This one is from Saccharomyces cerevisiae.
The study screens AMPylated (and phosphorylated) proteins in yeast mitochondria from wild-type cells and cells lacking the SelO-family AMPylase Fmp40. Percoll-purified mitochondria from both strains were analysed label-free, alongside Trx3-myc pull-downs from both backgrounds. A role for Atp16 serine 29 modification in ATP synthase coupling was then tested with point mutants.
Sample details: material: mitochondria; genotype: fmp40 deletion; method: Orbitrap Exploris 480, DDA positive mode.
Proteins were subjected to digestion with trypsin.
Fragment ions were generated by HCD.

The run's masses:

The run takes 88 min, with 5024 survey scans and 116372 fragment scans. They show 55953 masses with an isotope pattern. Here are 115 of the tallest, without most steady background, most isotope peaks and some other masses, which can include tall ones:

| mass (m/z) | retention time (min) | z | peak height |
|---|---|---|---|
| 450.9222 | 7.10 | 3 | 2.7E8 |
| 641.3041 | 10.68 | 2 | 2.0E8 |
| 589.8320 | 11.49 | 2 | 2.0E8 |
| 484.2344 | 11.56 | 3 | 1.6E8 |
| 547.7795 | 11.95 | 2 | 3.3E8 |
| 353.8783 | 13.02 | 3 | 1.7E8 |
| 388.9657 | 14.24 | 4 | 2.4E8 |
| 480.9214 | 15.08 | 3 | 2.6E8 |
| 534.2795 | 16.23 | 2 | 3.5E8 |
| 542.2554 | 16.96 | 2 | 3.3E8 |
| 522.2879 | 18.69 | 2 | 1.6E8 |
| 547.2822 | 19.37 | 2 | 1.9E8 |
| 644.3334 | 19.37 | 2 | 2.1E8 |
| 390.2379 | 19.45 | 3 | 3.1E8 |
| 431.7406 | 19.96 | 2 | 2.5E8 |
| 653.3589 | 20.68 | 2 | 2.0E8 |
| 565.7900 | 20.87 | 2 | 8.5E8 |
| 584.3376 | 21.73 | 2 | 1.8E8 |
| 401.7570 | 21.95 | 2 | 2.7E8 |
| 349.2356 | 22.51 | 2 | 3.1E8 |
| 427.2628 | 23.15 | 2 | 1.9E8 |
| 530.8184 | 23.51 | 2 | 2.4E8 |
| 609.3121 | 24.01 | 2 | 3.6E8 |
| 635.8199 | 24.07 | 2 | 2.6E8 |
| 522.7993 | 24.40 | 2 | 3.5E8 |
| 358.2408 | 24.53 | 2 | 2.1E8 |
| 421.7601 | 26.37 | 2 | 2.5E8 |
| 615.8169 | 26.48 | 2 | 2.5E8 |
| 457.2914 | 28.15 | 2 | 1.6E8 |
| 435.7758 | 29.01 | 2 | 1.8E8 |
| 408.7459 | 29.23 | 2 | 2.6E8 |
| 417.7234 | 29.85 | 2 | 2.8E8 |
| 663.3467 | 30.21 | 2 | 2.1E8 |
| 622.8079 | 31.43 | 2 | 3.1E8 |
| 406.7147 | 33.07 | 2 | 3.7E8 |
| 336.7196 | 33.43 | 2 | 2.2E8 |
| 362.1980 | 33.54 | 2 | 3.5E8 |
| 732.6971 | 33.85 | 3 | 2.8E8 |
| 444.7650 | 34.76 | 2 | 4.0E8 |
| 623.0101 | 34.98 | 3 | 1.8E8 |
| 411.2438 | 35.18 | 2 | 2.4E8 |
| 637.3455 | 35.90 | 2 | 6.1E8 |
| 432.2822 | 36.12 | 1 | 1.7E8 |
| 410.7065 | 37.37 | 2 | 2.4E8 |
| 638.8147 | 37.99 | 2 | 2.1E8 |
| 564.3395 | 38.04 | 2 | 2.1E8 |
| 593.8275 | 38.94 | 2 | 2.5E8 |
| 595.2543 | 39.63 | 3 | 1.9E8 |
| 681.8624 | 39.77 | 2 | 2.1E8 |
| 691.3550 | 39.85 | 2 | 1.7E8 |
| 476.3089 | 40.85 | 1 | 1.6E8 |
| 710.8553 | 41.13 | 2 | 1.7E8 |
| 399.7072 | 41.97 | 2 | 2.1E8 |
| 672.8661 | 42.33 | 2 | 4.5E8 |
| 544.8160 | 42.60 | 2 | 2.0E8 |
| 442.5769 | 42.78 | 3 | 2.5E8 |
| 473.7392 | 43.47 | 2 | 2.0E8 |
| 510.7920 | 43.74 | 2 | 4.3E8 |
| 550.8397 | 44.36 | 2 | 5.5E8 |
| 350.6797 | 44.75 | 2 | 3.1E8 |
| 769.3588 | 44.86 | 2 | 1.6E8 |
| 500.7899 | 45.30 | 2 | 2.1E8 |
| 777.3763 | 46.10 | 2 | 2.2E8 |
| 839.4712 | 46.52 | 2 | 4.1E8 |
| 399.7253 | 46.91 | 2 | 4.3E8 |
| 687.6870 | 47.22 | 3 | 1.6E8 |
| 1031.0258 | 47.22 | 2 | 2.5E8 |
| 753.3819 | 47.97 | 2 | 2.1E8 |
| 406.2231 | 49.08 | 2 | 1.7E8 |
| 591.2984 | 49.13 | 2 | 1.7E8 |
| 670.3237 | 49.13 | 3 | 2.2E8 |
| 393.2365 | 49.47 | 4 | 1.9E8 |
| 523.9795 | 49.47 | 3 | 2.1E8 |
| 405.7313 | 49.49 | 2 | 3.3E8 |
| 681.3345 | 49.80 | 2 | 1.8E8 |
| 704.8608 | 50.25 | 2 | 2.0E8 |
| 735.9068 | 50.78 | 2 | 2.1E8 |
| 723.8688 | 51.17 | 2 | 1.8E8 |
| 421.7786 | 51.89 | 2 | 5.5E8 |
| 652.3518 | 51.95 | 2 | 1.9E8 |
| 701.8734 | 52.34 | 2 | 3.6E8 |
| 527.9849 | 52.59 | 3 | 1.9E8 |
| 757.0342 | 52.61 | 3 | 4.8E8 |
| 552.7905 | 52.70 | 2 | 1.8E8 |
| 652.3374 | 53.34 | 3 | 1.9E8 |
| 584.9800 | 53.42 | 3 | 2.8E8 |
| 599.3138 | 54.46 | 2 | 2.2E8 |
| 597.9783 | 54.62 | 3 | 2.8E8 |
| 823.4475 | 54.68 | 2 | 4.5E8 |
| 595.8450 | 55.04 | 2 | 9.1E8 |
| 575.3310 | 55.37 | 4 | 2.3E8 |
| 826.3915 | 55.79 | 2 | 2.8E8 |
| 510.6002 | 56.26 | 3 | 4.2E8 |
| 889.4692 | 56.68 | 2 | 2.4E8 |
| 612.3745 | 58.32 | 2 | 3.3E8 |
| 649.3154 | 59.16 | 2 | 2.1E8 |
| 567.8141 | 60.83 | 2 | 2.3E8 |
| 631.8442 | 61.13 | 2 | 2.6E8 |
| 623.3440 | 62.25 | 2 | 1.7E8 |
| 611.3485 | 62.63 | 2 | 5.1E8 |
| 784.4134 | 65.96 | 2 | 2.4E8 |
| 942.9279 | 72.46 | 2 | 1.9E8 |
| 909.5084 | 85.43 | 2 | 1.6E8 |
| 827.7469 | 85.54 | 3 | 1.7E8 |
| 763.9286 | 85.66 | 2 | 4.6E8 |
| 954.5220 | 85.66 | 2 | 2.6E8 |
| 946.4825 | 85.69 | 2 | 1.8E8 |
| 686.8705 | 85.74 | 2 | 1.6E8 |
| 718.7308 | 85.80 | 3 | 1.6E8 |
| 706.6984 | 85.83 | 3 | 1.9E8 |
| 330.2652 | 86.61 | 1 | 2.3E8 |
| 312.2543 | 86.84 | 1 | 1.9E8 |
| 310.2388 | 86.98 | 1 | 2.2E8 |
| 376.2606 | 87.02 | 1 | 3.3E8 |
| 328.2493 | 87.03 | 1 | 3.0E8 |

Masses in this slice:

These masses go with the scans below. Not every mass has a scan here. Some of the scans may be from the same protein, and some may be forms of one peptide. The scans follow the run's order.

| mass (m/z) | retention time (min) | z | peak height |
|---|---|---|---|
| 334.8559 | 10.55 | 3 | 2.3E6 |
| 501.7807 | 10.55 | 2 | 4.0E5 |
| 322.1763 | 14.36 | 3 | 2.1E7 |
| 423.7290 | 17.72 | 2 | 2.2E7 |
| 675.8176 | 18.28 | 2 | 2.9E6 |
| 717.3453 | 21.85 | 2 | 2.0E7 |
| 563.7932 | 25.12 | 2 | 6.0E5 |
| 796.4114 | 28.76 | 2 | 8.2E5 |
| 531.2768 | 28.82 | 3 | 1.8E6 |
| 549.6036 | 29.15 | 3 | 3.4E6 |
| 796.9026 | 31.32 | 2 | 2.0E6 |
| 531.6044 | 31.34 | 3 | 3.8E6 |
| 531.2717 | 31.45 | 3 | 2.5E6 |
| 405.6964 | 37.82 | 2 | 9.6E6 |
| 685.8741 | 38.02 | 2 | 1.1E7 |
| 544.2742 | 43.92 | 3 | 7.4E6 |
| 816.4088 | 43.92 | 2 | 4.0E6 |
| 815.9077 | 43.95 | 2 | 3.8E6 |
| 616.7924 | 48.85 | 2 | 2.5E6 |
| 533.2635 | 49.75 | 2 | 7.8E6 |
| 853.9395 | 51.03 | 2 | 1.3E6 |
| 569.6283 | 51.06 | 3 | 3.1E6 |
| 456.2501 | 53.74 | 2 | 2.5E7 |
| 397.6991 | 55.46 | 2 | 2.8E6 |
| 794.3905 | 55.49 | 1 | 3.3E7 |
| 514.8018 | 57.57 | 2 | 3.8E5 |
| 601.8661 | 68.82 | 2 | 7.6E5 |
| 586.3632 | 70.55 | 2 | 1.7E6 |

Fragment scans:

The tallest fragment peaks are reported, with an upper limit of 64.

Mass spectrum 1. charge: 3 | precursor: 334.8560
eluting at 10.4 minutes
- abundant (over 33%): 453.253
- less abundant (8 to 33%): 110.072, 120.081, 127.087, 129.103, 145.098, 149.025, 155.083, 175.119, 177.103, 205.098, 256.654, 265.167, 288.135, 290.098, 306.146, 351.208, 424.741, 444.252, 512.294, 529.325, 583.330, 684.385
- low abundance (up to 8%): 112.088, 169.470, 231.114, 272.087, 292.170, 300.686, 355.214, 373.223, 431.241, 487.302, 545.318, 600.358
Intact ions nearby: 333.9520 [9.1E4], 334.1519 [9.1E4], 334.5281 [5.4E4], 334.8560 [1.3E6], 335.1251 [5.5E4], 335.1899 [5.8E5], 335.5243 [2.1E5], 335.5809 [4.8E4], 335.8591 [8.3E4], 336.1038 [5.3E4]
Best candidate: PGFTAPTRR
Posterior probability: 0.99
Source protein: Protein ISD11 (ISD11, Q6Q560)
Assignments:
453.253 → y8^2
177.103 → internal GF-CO
175.119 → y1
120.081 → imm. F
512.294 → y4-NH3
205.098 → internal GF
424.741 → y7^2
351.208 → y6^2
127.087 → a2
155.083 → b2
684.385 → y6-NH3
529.325 → y4
265.167 → y4^2
256.654 → y4-NH3^2
306.146 → internal GFT
288.135 → internal GFT-H2O
444.252 → y8-H2O^2
583.330 → y5-NH3
300.686 → y5^2
112.088 → imm. R-NH3
600.358 → y5
292.170 → y5-NH3^2

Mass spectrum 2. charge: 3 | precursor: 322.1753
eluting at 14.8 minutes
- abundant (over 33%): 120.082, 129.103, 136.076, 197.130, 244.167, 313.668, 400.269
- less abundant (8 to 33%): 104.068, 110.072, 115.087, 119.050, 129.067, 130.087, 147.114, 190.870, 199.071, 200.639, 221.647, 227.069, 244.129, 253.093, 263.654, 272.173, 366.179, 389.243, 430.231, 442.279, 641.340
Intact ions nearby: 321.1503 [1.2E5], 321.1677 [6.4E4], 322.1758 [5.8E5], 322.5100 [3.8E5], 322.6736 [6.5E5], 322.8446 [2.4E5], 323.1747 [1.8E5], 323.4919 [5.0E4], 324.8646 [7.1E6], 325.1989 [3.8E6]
Best candidate: no reliable match

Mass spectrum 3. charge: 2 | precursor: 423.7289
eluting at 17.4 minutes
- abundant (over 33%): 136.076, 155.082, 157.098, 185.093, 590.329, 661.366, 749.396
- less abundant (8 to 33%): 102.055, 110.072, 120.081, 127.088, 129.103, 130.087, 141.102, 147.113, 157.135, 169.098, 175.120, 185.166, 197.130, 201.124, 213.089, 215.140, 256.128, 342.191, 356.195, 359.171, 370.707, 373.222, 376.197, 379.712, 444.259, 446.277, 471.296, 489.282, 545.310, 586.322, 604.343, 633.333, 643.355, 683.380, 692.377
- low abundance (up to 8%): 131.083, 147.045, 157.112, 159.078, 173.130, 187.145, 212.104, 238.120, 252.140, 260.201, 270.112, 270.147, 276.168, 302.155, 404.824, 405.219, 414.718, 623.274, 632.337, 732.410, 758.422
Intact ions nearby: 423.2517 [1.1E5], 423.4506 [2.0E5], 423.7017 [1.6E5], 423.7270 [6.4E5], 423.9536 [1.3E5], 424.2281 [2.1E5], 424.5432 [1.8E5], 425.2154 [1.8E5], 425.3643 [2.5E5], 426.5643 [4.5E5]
Compared with scan 1, the neutral mass is about 156.10 Da lighter. The peaks in common include scan 1's b2 and y1. Moved by the same mass: that scan's y4 to 373.222 (y3 here), y5 to 444.259 (y4 here).
Best candidate: PGFTAPTR
Posterior probability: 0.99
Source protein: Protein ISD11 (ISD11, Q6Q560)
Assignments:
749.396 → y7
155.082 → b2
545.310 → y5
175.120 → y1
692.377 → y6
120.081 → imm. F
444.259 → y4
356.195 → y3-NH3
127.088 → a2
373.222 → y3
270.147 → internal TAP
302.155 → b3
276.168 → y2

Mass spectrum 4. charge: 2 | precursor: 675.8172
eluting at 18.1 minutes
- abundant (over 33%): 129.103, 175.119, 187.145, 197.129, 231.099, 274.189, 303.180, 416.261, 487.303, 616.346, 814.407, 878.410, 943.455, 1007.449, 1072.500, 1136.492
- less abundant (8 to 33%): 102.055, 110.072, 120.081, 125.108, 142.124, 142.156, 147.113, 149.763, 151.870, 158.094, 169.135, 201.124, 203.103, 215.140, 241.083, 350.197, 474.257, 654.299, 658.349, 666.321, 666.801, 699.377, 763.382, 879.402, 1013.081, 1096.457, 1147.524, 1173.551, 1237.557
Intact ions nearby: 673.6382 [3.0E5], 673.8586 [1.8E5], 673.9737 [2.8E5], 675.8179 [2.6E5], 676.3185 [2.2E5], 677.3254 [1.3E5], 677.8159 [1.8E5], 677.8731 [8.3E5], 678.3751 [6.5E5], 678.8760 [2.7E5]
Best candidate: LTEEDM[+15.9949]EAIGAR
Posterior probability: 0.99
Source protein: Large ribosomal subunit protein uL24m (MRPL40, P36534)
Assignments:
175.119 → y1
303.180 → y3
187.145 → a2
616.346 → y6
1136.492 → y10
416.261 → y4
1072.500 → y10-CH4SO
878.410 → y8
943.455 → y9-CH4SO
1007.449 → y9
197.129 → b2-H2O
814.407 → y8-CH4SO
231.099 → internal TE
487.303 → y5
666.801 → p-H2O^2
215.140 → b2
102.055 → imm. E
203.103 → internal TE-CO
158.094 → y1-NH3
763.382 → y7
1173.551 → y11-CH4SO
1237.557 → y11

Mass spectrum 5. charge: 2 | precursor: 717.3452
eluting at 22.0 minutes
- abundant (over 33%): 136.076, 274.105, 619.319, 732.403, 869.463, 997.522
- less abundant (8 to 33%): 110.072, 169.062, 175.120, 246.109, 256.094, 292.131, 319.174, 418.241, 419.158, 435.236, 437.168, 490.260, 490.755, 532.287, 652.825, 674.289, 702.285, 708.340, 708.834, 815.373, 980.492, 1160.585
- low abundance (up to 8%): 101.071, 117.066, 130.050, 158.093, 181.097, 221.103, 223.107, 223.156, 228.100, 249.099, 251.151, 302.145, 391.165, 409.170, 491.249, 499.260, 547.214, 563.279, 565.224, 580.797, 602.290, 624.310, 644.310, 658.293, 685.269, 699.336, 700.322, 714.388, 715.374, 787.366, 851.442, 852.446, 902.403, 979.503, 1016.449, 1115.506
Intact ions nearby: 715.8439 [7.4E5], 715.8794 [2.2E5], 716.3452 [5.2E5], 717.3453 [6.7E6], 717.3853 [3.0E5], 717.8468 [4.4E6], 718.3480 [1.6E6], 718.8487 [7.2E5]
Best candidate: [+42.0106]-SGSYQHLSNVGSR
Posterior probability: 0.99
Source protein: Large ribosomal subunit protein uL24m (MRPL40, P36534)
Assignments:
869.463 → y8
619.319 → y6
732.403 → y7
136.076 → imm. Y
997.522 → y9
274.105 → b3
110.072 → imm. H
435.236 → y8^2
702.285 → b6
419.158 → b4-H2O
256.094 → b3-H2O
708.834 → p-NH3^2
319.174 → y3
246.109 → a3
490.755 → y9-NH3^2
708.340 → p-H2O^2
532.287 → y5
980.492 → y9-NH3
1160.585 → y10
490.260 → y9-H2O^2
175.120 → y1
815.373 → b7
437.168 → b4
169.062 → b2-H2O
674.289 → a6
292.131 → internal YQ
652.825 → y12^2
418.241 → y4
101.071 → imm. Q
580.797 → y10^2
251.151 → internal HL
1115.506 → b10
624.310 → y11^2
644.310 → y12-NH3^2
1016.449 → b9
902.403 → b8
158.093 → y1-NH3
302.145 → y3-NH3
223.156 → internal HL-CO
602.290 → y6-NH3
409.170 → a4
547.214 → b5-H2O
714.388 → y7-H2O
130.050 → b1
979.503 → y9-H2O
565.224 → b5
715.374 → y7-NH3
499.260 → y9^2

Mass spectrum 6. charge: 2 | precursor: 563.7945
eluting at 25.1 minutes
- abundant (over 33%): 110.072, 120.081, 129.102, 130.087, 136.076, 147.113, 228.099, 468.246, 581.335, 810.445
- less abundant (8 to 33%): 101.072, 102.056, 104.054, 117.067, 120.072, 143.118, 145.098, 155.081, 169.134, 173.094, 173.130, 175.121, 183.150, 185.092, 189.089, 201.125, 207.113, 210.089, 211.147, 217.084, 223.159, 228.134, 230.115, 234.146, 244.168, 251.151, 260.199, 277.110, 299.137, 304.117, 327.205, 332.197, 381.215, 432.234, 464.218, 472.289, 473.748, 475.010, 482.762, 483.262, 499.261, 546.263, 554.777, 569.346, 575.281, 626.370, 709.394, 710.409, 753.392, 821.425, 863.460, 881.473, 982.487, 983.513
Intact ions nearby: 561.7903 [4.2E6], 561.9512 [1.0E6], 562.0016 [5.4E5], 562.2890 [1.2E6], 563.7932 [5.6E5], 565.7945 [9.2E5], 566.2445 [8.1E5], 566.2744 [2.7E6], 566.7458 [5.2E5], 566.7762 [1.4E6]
Best candidate: GSTATQLSSFK
Posterior probability: 0.99
Source protein: ATP synthase subunit d, mitochondrial (ATP7, P30902)
Assignments:
129.102 → y1-H2O
147.113 → y1
810.445 → y7
120.081 → imm. F
130.087 → y1-NH3
228.099 → b3-H2O
468.246 → y4
581.335 → y5
881.473 → y8
483.262 → y9-NH3^2
381.215 → y3
101.072 → imm. Q
709.394 → y6
482.762 → y9-H2O^2
299.137 → b4-H2O
554.777 → p-H2O^2
863.460 → y8-H2O
117.067 → a2
432.234 → y8-H2O^2
546.263 → b6

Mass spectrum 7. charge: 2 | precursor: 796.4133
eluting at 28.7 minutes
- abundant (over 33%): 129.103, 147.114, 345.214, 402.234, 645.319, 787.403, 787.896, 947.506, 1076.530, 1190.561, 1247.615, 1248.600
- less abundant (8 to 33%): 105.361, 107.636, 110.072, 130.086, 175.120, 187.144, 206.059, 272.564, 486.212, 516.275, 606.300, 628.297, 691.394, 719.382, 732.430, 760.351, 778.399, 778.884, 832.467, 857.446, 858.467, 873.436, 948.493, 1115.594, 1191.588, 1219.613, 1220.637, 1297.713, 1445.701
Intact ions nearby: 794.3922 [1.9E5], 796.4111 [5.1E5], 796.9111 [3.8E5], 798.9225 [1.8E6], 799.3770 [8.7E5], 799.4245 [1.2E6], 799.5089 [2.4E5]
Best candidate: RTNSFILDENGPTK
Posterior probability: 0.99
Source protein: Large ribosomal subunit protein uL24m (MRPL40, P36534)
Assignments:
787.896 → p-NH3^2
947.506 → b8
1247.615 → b11
147.114 → y1
129.103 → y1-H2O
345.214 → y3
787.403 → p-H2O^2
645.319 → y6
1190.561 → b10
1076.530 → b9
402.234 → y4
1115.594 → y10-H2O
516.275 → y5
832.467 → b7
130.086 → y1-NH3
719.382 → b6
760.351 → y7
691.394 → a6
606.300 → b5
1445.701 → b13
873.436 → y8
1219.613 → a11
628.297 → y6-NH3
1220.637 → y11

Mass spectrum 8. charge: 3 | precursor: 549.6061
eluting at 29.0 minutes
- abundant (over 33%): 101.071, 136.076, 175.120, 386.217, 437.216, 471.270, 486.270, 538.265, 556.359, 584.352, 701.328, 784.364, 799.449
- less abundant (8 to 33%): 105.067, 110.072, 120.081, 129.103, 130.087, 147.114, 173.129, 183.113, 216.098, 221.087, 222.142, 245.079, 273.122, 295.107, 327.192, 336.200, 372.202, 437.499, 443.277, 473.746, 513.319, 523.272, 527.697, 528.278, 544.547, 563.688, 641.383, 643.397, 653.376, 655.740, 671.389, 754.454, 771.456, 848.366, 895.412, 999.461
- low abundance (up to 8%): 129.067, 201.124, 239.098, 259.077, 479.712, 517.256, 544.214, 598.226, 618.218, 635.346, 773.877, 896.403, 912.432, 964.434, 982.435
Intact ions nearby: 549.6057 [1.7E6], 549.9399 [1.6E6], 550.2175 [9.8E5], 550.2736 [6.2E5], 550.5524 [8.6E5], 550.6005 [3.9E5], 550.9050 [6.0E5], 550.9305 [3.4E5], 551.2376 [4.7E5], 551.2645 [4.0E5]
Best candidate: RQSVISQM[+15.9949]YTFDR
Posterior probability: 0.99
Source protein: Protein ISD11 (ISD11, Q6Q560)
Assignments:
471.270 → b4
701.328 → y5
175.120 → y1
584.352 → b5
538.265 → y4
799.449 → b7
784.364 → y6-CH4SO
136.076 → imm. Y
437.216 → y3
101.071 → imm. Q
556.359 → a5
671.389 → b6
443.277 → a4
120.081 → imm. F
183.113 → internal IS-H2O
848.366 → y6
653.376 → b6-H2O
173.129 → internal IS-CO
372.202 → b3
216.098 → internal QS
528.278 → p-CH4SO^3
771.456 → a7
999.461 → y8-CH4SO
273.122 → y2-NH3
643.397 → a6
336.200 → b6^2
327.192 → b6-H2O^2
473.746 → b8^2
912.432 → y7-CH4SO
479.712 → y7-H2O^2
201.124 → internal IS

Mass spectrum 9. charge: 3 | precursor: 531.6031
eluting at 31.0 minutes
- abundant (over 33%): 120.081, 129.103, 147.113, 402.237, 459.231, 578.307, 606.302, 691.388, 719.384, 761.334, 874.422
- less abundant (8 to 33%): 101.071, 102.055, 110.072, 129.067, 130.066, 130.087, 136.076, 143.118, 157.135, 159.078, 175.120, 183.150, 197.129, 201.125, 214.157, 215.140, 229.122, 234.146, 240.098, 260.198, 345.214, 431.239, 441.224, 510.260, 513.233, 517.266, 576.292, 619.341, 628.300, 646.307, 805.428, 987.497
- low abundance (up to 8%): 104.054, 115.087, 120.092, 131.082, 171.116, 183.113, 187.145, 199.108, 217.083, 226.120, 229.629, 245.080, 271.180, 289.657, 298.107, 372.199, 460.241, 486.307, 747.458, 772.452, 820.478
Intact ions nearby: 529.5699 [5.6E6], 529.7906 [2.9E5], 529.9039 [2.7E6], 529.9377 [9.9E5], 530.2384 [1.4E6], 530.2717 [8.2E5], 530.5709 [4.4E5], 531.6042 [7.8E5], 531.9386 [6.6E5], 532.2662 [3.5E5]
Against scan 7, this peptide measures about 0.98 Da heavier. Recurring here: scan 7's b5, b6, y1, y3 and y4. Moved by the same mass: that scan's y6 to 646.307, y7 to 761.334, y8 to 874.422.
Best candidate: RTNSFILDEN[+0.9840]GPTK
Posterior probability: 0.99
Source protein: Large ribosomal subunit protein uL24m (MRPL40, P36534)
Assignments:
120.081 → imm. F
606.302 → b5
761.334 → y7
719.384 → b6
459.231 → b4
129.103 → y1-H2O
874.422 → y8
691.388 → a6
578.307 → a5
402.237 → y4
147.113 → y1
102.055 → imm. E
130.087 → y1-NH3
517.266 → y5
646.307 → y6
441.224 → b4-H2O
431.239 → a4
628.300 → y6-H2O
345.214 → y3
987.497 → y9
199.108 → internal PT
372.199 → b3

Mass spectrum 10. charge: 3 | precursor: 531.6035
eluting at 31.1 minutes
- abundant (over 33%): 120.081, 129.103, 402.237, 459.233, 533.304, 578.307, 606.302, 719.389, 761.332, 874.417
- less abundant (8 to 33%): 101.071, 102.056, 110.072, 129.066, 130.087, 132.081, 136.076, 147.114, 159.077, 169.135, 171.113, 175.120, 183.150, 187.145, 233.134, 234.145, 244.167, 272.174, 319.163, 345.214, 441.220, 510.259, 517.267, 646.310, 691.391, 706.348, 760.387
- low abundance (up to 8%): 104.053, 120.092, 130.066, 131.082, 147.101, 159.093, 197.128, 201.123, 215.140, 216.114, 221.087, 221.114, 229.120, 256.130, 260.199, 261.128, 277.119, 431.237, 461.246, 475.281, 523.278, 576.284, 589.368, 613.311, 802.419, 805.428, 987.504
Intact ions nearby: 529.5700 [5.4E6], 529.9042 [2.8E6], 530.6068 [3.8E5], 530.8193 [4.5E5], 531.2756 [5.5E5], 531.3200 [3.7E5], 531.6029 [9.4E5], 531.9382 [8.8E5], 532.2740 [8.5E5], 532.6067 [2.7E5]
Same precursor as scan 9 and at about the same time. Shared peaks include that scan's y1, y3, y4, y5, y6, y7, y8 and y9.
Best candidate: RTNSFILDEN[+0.9840]GPTK
Posterior probability: 0.99
Source protein: Large ribosomal subunit protein uL24m (MRPL40, P36534)
Assignments:
120.081 → imm. F
606.302 → b5
459.233 → b4
761.332 → y7
719.389 → b6
578.307 → a5
129.103 → y1-H2O
402.237 → y4
874.417 → y8
147.114 → y1
691.391 → a6
517.267 → y5
646.310 → y6
130.087 → y1-NH3
102.056 → imm. E
441.220 → b4-H2O
345.214 → y3
229.120 → internal LD
987.504 → y9
431.237 → a4
201.123 → internal LD-CO
221.114 → b4-H2O^2
256.130 → internal GPT

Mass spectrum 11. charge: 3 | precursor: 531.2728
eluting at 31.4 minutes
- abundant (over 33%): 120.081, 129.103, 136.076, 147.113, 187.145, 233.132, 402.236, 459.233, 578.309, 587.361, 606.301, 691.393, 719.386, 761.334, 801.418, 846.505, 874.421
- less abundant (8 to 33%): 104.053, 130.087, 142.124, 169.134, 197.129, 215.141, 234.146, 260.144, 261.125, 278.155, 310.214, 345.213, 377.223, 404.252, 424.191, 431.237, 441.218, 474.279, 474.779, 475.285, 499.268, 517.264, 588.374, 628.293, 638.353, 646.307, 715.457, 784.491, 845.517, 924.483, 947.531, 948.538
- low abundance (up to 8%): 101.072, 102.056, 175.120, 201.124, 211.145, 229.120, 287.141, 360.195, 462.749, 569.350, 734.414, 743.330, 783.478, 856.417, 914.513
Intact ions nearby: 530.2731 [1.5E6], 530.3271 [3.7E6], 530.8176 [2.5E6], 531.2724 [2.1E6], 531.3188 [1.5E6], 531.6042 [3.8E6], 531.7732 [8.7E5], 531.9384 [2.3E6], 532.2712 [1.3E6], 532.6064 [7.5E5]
Same neutral mass as scan 7, in a different charge state, but 3 min later. Shared peaks include that scan's b5, b6, y1, y3 and y4.
Best candidate: RTNSFILDENGPTK
Posterior probability: 0.90
Source protein: Large ribosomal subunit protein uL24m (MRPL40, P36534)
Assignments:
606.301 → b5
120.081 → imm. F
129.103 → y1-H2O
459.233 → b4
719.386 → b6
147.113 → y1
402.236 → y4
691.393 → a6
578.309 → a5
130.087 → y1-NH3
345.213 → y3
628.293 → y6-NH3
441.218 → b4-H2O
431.237 → a4
743.330 → y7-NH3
360.195 → b6^2
102.056 → imm. E

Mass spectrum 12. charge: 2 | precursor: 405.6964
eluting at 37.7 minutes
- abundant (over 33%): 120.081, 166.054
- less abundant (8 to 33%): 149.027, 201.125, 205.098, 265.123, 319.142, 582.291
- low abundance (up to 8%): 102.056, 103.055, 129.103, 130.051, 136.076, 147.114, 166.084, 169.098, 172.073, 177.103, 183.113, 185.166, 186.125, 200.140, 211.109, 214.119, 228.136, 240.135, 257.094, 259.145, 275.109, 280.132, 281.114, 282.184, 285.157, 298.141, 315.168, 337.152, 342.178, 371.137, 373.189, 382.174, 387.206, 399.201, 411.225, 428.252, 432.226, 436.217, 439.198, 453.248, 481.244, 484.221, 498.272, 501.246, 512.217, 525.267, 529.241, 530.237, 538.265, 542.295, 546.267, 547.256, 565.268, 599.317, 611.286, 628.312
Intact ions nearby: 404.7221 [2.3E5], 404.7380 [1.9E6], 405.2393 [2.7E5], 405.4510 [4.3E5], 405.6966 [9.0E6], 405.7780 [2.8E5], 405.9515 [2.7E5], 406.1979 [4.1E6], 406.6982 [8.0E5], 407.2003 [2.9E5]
Best candidate: FGNLNVM[+15.9949]
Posterior probability: 0.98
Source protein: ATP synthase subunit d, mitochondrial (ATP7, P30902)
Assignments:
120.081 → imm. F
166.054 → y1
319.142 → b3
265.123 → y2
205.098 → b2
201.125 → y2-CH4SO
599.317 → y6-CH4SO
228.136 → internal NL
186.125 → internal NV-CO
177.103 → a2
172.073 → internal GN
285.157 → internal GNL
432.226 → b4
529.241 → b5-NH3
200.140 → internal NL-CO
546.267 → b5
214.119 → internal NV
315.168 → y3-CH4SO
102.056 → y1-CH4SO
342.178 → internal NLN
399.201 → internal GNLN
428.252 → y4-CH4SO
628.312 → b6-NH3
542.295 → y5-CH4SO

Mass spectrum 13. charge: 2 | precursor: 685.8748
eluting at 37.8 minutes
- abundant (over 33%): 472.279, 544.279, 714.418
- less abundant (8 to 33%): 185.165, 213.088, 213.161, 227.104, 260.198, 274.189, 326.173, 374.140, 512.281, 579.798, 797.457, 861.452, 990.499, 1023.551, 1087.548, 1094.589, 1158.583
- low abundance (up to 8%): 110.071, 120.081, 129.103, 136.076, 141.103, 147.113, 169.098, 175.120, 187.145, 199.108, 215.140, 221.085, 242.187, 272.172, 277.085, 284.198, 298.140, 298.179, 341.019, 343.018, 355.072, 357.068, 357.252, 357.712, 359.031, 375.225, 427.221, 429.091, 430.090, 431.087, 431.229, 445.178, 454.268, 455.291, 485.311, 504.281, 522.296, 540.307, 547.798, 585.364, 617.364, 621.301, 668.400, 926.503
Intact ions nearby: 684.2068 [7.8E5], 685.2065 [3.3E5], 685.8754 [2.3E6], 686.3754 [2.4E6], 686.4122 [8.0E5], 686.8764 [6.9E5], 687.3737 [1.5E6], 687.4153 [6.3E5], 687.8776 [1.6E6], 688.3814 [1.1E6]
Best candidate: LVAPEM[+15.9949]PLTEVR
Posterior probability: 0.99
Source protein: Large ribosomal subunit protein uL24m (MRPL40, P36534)
Assignments:
714.418 → y6
544.279 → y9^2
185.165 → a2
213.161 → b2
1023.551 → y9-CH4SO
1087.548 → y9
579.798 → y10^2
374.140 → internal PEM[+15.9949]
861.452 → y7
512.281 → y9-CH4SO^2
1094.589 → y10-CH4SO
274.189 → y2
990.499 → y8
1158.583 → y10
797.457 → y7-CH4SO
926.503 → y8-CH4SO
540.307 → internal PLTEV
175.120 → y1
547.798 → y10-CH4SO^2
284.198 → b3
504.281 → y4
431.229 → y7^2
298.140 → internal APE
445.178 → internal APEM[+15.9949]
357.712 → y6^2
617.364 → y5

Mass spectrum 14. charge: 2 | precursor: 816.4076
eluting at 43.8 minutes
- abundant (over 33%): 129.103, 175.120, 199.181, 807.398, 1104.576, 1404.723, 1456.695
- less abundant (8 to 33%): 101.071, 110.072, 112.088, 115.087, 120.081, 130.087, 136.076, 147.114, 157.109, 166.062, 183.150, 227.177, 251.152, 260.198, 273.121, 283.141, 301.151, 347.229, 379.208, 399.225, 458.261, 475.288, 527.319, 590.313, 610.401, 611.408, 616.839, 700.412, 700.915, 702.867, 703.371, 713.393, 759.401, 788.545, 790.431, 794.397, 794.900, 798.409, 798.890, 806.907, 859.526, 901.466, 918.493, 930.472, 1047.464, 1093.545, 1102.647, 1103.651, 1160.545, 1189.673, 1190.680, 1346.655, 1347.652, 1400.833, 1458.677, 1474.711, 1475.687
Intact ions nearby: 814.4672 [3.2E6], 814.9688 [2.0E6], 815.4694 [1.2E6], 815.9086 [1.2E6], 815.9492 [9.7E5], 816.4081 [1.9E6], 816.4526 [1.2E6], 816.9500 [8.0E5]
Best candidate: RQSVISQMYTFDR as its M+1 isotope
Posterior probability: 0.99
Source protein: Protein ISD11 (ISD11, Q6Q560)
Assignments:
807.398 → p-NH3^2
175.120 → y1
1456.695 → b12
806.907 → p-H2O^2
930.472 → b8
136.076 → imm. Y
157.109 → y1-H2O
120.081 → imm. F
1474.711 → y12
112.088 → imm. R-NH3
1347.652 → y11 isotope
1346.655 → y11
1047.464 → y8
101.071 → imm. Q
1093.545 → b9
1160.545 → y9
273.121 → y2-NH3

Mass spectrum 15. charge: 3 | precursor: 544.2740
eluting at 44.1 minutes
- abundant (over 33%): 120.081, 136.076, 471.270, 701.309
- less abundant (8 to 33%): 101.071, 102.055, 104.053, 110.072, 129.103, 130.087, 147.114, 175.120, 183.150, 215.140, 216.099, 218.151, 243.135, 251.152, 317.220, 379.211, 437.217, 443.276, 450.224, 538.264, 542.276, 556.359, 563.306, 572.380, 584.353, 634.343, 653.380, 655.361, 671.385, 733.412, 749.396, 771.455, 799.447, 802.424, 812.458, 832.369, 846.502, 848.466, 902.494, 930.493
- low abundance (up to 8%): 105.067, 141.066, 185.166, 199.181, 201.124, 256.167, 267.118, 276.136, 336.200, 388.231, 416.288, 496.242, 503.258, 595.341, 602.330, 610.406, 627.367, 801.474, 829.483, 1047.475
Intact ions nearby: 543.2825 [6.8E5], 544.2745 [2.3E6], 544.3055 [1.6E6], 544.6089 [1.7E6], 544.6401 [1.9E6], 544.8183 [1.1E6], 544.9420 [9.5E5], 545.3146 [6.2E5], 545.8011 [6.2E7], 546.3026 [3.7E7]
Against scan 8, the neutral mass is about 16.00 Da lighter. The peaks in common include scan 8's b4, b5, b6, b6^2, b7, y1, y3 and y4. Moved by the same mass: that scan's y6 to 832.369.
Best candidate: RQSVISQMYTFDR
Posterior probability: 0.99
Source protein: Protein ISD11 (ISD11, Q6Q560)
Assignments:
120.081 → imm. F
471.270 → b4
136.076 → imm. Y
538.264 → y4
175.120 → y1
799.447 → b7
584.353 → b5
101.071 → imm. Q
104.053 → imm. M
832.369 → y6
556.359 → a5
443.276 → a4
671.385 → b6
653.380 → b6-H2O
437.217 → y3
771.455 → a7
902.494 → a8
930.493 → b8
336.200 → b6^2
Likely co-fragmented peptide: ELIVAITSDK, 2+, precursor 544.82. Ions: y1 147.114, b2 243.135, y4 450.224, y5 563.306, y6 634.343, y7 733.412, y8 846.502

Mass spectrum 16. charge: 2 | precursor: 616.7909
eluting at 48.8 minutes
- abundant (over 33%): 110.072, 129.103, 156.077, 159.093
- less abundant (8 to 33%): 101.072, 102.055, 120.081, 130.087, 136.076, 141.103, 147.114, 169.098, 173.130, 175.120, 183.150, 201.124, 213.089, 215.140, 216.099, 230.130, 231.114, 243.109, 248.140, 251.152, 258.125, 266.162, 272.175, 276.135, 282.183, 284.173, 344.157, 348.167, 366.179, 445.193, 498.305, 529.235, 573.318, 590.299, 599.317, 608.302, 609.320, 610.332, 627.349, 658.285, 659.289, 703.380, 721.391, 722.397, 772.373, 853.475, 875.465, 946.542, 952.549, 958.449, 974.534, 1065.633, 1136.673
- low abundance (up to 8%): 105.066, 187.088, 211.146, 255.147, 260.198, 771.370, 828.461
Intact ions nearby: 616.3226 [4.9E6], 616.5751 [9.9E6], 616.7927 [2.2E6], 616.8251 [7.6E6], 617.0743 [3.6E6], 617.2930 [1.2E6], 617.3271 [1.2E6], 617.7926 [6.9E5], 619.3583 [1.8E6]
Best candidate: QFWLEGQTSH
Posterior probability: 0.99
Source protein: Large ribosomal subunit protein uL24m (MRPL40, P36534)
Assignments:
110.072 → imm. H
156.077 → y1
159.093 → imm. W
120.081 → imm. F
101.072 → a1
248.140 → a2
529.235 → y5
258.125 → b2-H2O
243.109 → y2
102.055 → imm. E
658.285 → y6
344.157 → y3
445.193 → b3-NH3
276.135 → b2
771.370 → y7

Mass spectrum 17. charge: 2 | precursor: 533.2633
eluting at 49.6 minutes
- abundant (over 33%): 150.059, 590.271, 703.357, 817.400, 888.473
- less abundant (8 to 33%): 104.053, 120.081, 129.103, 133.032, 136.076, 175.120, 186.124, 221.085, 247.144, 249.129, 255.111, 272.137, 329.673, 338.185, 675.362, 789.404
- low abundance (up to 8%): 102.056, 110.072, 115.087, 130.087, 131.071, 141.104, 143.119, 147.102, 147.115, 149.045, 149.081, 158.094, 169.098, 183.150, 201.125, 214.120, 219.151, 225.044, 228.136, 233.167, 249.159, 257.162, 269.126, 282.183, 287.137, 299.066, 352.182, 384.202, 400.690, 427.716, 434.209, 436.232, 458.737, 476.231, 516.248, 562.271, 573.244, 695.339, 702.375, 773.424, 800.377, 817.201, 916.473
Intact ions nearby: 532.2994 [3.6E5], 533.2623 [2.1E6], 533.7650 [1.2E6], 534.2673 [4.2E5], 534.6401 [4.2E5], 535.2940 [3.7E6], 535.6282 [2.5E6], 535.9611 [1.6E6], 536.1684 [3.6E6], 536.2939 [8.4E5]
Best candidate: DRFGNLNVM
Posterior probability: 0.99
Source protein: ATP synthase subunit d, mitochondrial (ATP7, P30902)
Assignments:
817.400 → b7
590.271 → b5
150.059 → y1
703.357 → b6
888.473 → a8
120.081 → imm. F
675.362 → a6
789.404 → a7
104.053 → imm. M
249.129 → y2
186.124 → internal NV-CO
272.137 → b2
255.111 → b2-NH3
800.377 → b7-NH3
228.136 → internal NL
916.473 → b8
458.737 → b8^2
476.231 → b4
573.244 → b5-NH3
214.120 → internal NV
400.690 → b7-NH3^2
352.182 → b6^2

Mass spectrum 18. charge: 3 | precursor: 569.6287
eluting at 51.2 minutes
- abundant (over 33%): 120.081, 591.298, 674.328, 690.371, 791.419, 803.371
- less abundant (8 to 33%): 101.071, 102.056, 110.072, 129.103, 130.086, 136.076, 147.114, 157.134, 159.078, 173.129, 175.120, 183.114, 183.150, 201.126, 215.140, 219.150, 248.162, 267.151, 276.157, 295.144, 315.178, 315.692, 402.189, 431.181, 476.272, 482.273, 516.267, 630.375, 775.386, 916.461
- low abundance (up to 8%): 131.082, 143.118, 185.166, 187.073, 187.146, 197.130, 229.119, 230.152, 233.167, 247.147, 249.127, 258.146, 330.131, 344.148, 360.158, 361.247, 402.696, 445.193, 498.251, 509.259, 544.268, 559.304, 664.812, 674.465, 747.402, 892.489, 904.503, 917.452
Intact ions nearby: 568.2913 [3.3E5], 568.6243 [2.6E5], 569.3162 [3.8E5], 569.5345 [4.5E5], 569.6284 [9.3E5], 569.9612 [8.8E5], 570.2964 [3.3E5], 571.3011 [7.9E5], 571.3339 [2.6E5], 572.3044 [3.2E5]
Best candidate: SARPFDELTVDDLTK
Posterior probability: 0.99
Source protein: ATP synthase subunit d, mitochondrial (ATP7, P30902)
Assignments:
803.371 → b7
674.328 → b6
791.419 → y7
120.081 → imm. F
591.298 → y5
690.371 → y6
147.114 → y1
129.103 → y1-H2O
102.056 → imm. E
248.162 → y2
130.086 → y1-NH3
201.126 → internal TV
173.129 → internal TV-CO
916.461 → b8
159.078 → b2
315.178 → b3
476.272 → y4
183.114 → internal TV-H2O
215.140 → internal LT
431.181 → internal TVDD
402.189 → b7^2
361.247 → y3
360.158 → internal PFD
131.082 → a2
344.148 → internal DDL
197.130 → internal LT-H2O
445.193 → internal DDLT
904.503 → y8
229.119 → internal DL
330.131 → internal VDD
664.812 → b12-H2O^2
187.146 → internal LT-CO
559.304 → b5
230.152 → y2-H2O
509.259 → b9^2

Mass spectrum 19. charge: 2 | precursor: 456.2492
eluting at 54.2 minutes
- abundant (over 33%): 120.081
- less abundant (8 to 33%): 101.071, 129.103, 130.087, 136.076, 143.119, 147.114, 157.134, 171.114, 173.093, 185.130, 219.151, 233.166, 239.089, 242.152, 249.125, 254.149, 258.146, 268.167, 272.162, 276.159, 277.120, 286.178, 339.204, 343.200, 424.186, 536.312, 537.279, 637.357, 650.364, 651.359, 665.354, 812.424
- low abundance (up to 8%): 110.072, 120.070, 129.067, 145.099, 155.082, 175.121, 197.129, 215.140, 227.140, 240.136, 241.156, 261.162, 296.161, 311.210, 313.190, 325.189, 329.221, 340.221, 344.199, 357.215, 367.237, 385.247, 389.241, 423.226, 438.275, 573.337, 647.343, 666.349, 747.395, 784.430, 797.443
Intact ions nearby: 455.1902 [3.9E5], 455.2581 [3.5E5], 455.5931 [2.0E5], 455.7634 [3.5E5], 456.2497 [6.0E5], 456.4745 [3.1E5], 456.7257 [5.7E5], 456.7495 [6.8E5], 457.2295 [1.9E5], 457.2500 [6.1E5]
Best candidate: VFEFLEK
Posterior probability: 0.99
Source protein: Large ribosomal subunit protein uL24m (MRPL40, P36534)
Assignments:
120.081 → imm. F
147.114 → y1
219.151 → a2
129.103 → y1-H2O
812.424 → y6
536.312 → y4
665.354 → y5
258.146 → y2-H2O
130.087 → y1-NH3
276.159 → y2
424.186 → internal FEF
389.241 → y3
647.343 → y5-H2O

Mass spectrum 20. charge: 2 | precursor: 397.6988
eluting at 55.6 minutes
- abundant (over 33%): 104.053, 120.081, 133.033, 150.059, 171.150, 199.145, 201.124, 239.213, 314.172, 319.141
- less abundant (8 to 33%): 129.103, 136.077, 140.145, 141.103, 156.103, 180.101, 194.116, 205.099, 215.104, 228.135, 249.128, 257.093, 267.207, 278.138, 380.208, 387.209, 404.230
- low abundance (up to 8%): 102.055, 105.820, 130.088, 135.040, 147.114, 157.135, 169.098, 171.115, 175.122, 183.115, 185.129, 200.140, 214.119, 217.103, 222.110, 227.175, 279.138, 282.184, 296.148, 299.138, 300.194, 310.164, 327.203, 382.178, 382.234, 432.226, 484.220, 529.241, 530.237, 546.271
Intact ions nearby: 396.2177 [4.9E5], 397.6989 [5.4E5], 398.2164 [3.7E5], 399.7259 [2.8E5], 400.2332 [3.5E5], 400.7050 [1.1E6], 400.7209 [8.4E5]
Compared with scan 12, the neutral mass is about 16.00 Da lighter. Recurring here: scan 12's b2, b3, b4 and b5. Shifted by that mass: that scan's y1 to 150.059, y2 to 249.128.
Best candidate: FGNLNVM
Posterior probability: 0.95
Source protein: ATP synthase subunit d, mitochondrial (ATP7, P30902)
Assignments:
150.059 → y1
120.081 → imm. F
104.053 → imm. M
319.141 → b3
205.099 → b2
404.230 → a4
249.128 → y2
546.271 → b5
432.226 → b4
529.241 → b5-NH3
327.203 → internal LNV

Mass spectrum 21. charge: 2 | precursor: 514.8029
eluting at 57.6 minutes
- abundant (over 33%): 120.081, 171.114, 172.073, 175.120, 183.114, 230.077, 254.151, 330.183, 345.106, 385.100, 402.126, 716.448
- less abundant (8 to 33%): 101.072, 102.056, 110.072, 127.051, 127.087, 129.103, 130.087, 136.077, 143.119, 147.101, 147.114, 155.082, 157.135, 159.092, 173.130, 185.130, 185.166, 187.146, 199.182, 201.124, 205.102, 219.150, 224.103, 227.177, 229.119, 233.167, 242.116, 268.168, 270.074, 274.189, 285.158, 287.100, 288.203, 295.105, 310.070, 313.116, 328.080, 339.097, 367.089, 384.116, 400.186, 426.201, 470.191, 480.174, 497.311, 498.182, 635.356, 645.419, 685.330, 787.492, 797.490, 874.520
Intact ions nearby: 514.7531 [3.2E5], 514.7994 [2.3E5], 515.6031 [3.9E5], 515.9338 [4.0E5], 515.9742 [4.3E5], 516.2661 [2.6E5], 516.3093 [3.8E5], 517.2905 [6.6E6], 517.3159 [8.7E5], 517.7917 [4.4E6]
Best candidate: GPSAAMLLLR
Posterior probability: 0.99
Source protein: CDC25-like phosphatase YCH1 (YCH1, P42937)
Assignments:
716.448 → y6
175.120 → y1
874.520 → y8
127.087 → a2
155.082 → b2
787.492 → y7
645.419 → y5
224.103 → b3-H2O
242.116 → b3
288.203 → y2

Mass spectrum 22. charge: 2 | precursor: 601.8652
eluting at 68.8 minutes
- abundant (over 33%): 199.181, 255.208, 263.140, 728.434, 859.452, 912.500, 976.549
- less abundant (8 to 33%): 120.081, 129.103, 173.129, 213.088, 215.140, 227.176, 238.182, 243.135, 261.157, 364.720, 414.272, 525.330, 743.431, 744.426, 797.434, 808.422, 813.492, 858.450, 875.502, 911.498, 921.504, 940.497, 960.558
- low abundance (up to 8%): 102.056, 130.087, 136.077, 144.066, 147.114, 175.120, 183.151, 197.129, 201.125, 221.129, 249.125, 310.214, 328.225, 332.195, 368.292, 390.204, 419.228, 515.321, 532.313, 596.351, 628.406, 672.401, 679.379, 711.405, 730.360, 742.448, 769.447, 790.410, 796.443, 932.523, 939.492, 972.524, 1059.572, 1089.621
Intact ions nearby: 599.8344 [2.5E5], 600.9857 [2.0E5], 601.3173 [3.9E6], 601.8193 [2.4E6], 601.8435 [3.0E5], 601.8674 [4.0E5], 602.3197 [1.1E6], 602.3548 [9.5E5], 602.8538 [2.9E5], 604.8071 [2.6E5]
Best candidate: IITFPLETIR
Posterior probability: 0.99
Source protein: Mitochondrial thiamine pyrophosphate carrier 1 (TPC1, P53257)
Assignments:
976.549 → y8
728.434 → y6
199.181 → a2
120.081 → imm. F
227.176 → b2
875.502 → y7
364.720 → y6^2
175.120 → y1
310.214 → b3-H2O
711.405 → y6-NH3
328.225 → b3
102.056 → imm. E

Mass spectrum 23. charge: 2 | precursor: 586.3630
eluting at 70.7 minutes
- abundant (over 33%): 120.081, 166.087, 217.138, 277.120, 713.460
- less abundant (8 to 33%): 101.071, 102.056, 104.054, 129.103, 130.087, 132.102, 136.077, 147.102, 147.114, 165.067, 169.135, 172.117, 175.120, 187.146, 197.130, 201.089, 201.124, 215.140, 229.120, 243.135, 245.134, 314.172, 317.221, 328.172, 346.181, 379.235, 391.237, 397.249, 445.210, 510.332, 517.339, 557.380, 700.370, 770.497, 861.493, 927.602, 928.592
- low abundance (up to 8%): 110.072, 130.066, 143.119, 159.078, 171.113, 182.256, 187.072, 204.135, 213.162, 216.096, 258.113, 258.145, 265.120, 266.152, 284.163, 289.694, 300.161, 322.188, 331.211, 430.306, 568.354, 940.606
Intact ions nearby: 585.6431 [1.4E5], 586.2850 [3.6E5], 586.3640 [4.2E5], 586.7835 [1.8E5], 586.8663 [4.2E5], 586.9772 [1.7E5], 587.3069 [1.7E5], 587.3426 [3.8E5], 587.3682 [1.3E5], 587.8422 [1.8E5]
Best candidate: MITIPVSILGK
Posterior probability: 0.99
Source protein: Large ribosomal subunit protein uL24m (MRPL40, P36534)
Assignments:
217.138 → a2
713.460 → y7
245.134 → b2
104.054 → imm. M
129.103 → y1-H2O
328.172 → b3-H2O
346.181 → b3
927.602 → y9
147.114 → y1
130.087 → y1-NH3
510.332 → internal PVSIL
317.221 → y3
397.249 → internal IPVS
517.339 → y5
266.152 → internal PVS-H2O
284.163 → internal PVS
204.135 → y2
430.306 → y4

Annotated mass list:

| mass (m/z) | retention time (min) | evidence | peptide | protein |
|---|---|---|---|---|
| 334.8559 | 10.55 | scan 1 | PGFTAPTRR | ISD11 |
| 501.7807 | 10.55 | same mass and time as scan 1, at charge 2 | PGFTAPTRR | ISD11 |
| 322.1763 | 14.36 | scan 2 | unknown | - |
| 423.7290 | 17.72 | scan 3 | PGFTAPTR | ISD11 |
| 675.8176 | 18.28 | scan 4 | LTEEDM[+15.9949]EAIGAR | MRPL40 |
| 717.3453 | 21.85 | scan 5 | [+42.0106]-SGSYQHLSNVGSR | MRPL40 |
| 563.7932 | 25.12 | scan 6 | GSTATQLSSFK | ATP7 |
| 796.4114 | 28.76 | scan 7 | RTNSFILDENGPTK | MRPL40 |
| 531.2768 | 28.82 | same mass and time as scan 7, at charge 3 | RTNSFILDENGPTK | MRPL40 |
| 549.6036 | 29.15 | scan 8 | RQSVISQM[+15.9949]YTFDR | ISD11 |
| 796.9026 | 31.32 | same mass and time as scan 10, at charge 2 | RTNSFILDEN[+0.9840]GPTK | MRPL40 |
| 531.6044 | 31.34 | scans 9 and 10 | RTNSFILDEN[+0.9840]GPTK | MRPL40 |
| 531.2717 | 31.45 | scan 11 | RTNSFILDENGPTK | MRPL40 |
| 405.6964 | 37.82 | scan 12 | FGNLNVM[+15.9949] | ATP7 |
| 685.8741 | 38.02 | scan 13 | LVAPEM[+15.9949]PLTEVR | MRPL40 |
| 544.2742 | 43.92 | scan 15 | RQSVISQMYTFDR | ISD11 |
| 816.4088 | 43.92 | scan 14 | RQSVISQMYTFDR as its M+1 isotope | ISD11 |
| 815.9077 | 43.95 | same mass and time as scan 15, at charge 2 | RQSVISQMYTFDR | ISD11 |
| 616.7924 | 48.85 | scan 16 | QFWLEGQTSH | MRPL40 |
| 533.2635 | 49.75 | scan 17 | DRFGNLNVM | ATP7 |
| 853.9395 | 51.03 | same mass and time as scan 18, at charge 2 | SARPFDELTVDDLTK | ATP7 |
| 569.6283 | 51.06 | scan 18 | SARPFDELTVDDLTK | ATP7 |
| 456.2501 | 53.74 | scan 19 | VFEFLEK | MRPL40 |
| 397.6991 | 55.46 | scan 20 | FGNLNVM | ATP7 |
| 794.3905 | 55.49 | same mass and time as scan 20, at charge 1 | FGNLNVM | ATP7 |
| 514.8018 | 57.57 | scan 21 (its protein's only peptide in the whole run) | GPSAAMLLLR | YCH1 (rests on one peptide) |
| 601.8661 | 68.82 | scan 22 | IITFPLETIR | TPC1 |
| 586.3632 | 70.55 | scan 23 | MITIPVSILGK | MRPL40 |

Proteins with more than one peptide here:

- Scans 1, 3, 8, 14 and 15: 3 peptides of Protein ISD11 (ISD11, Q6Q560). These scans cover residues 2-10 and 71-83 of its 94 residues.
- Scans 4, 5, 7, 9, 10, 11, 13, 16, 19 and 23: 7 peptides of Large ribosomal subunit protein uL24m (MRPL40, P36534). These scans cover residues 2-14, 89-102, 109-129, 246-257 and 275-293 of its 297 residues.
- Scans 6, 12, 17, 18 and 20: 4 peptides of ATP synthase subunit d, mitochondrial (ATP7, P30902). These scans cover residues 24-34, 127-141 and 166-174 of its 174 residues.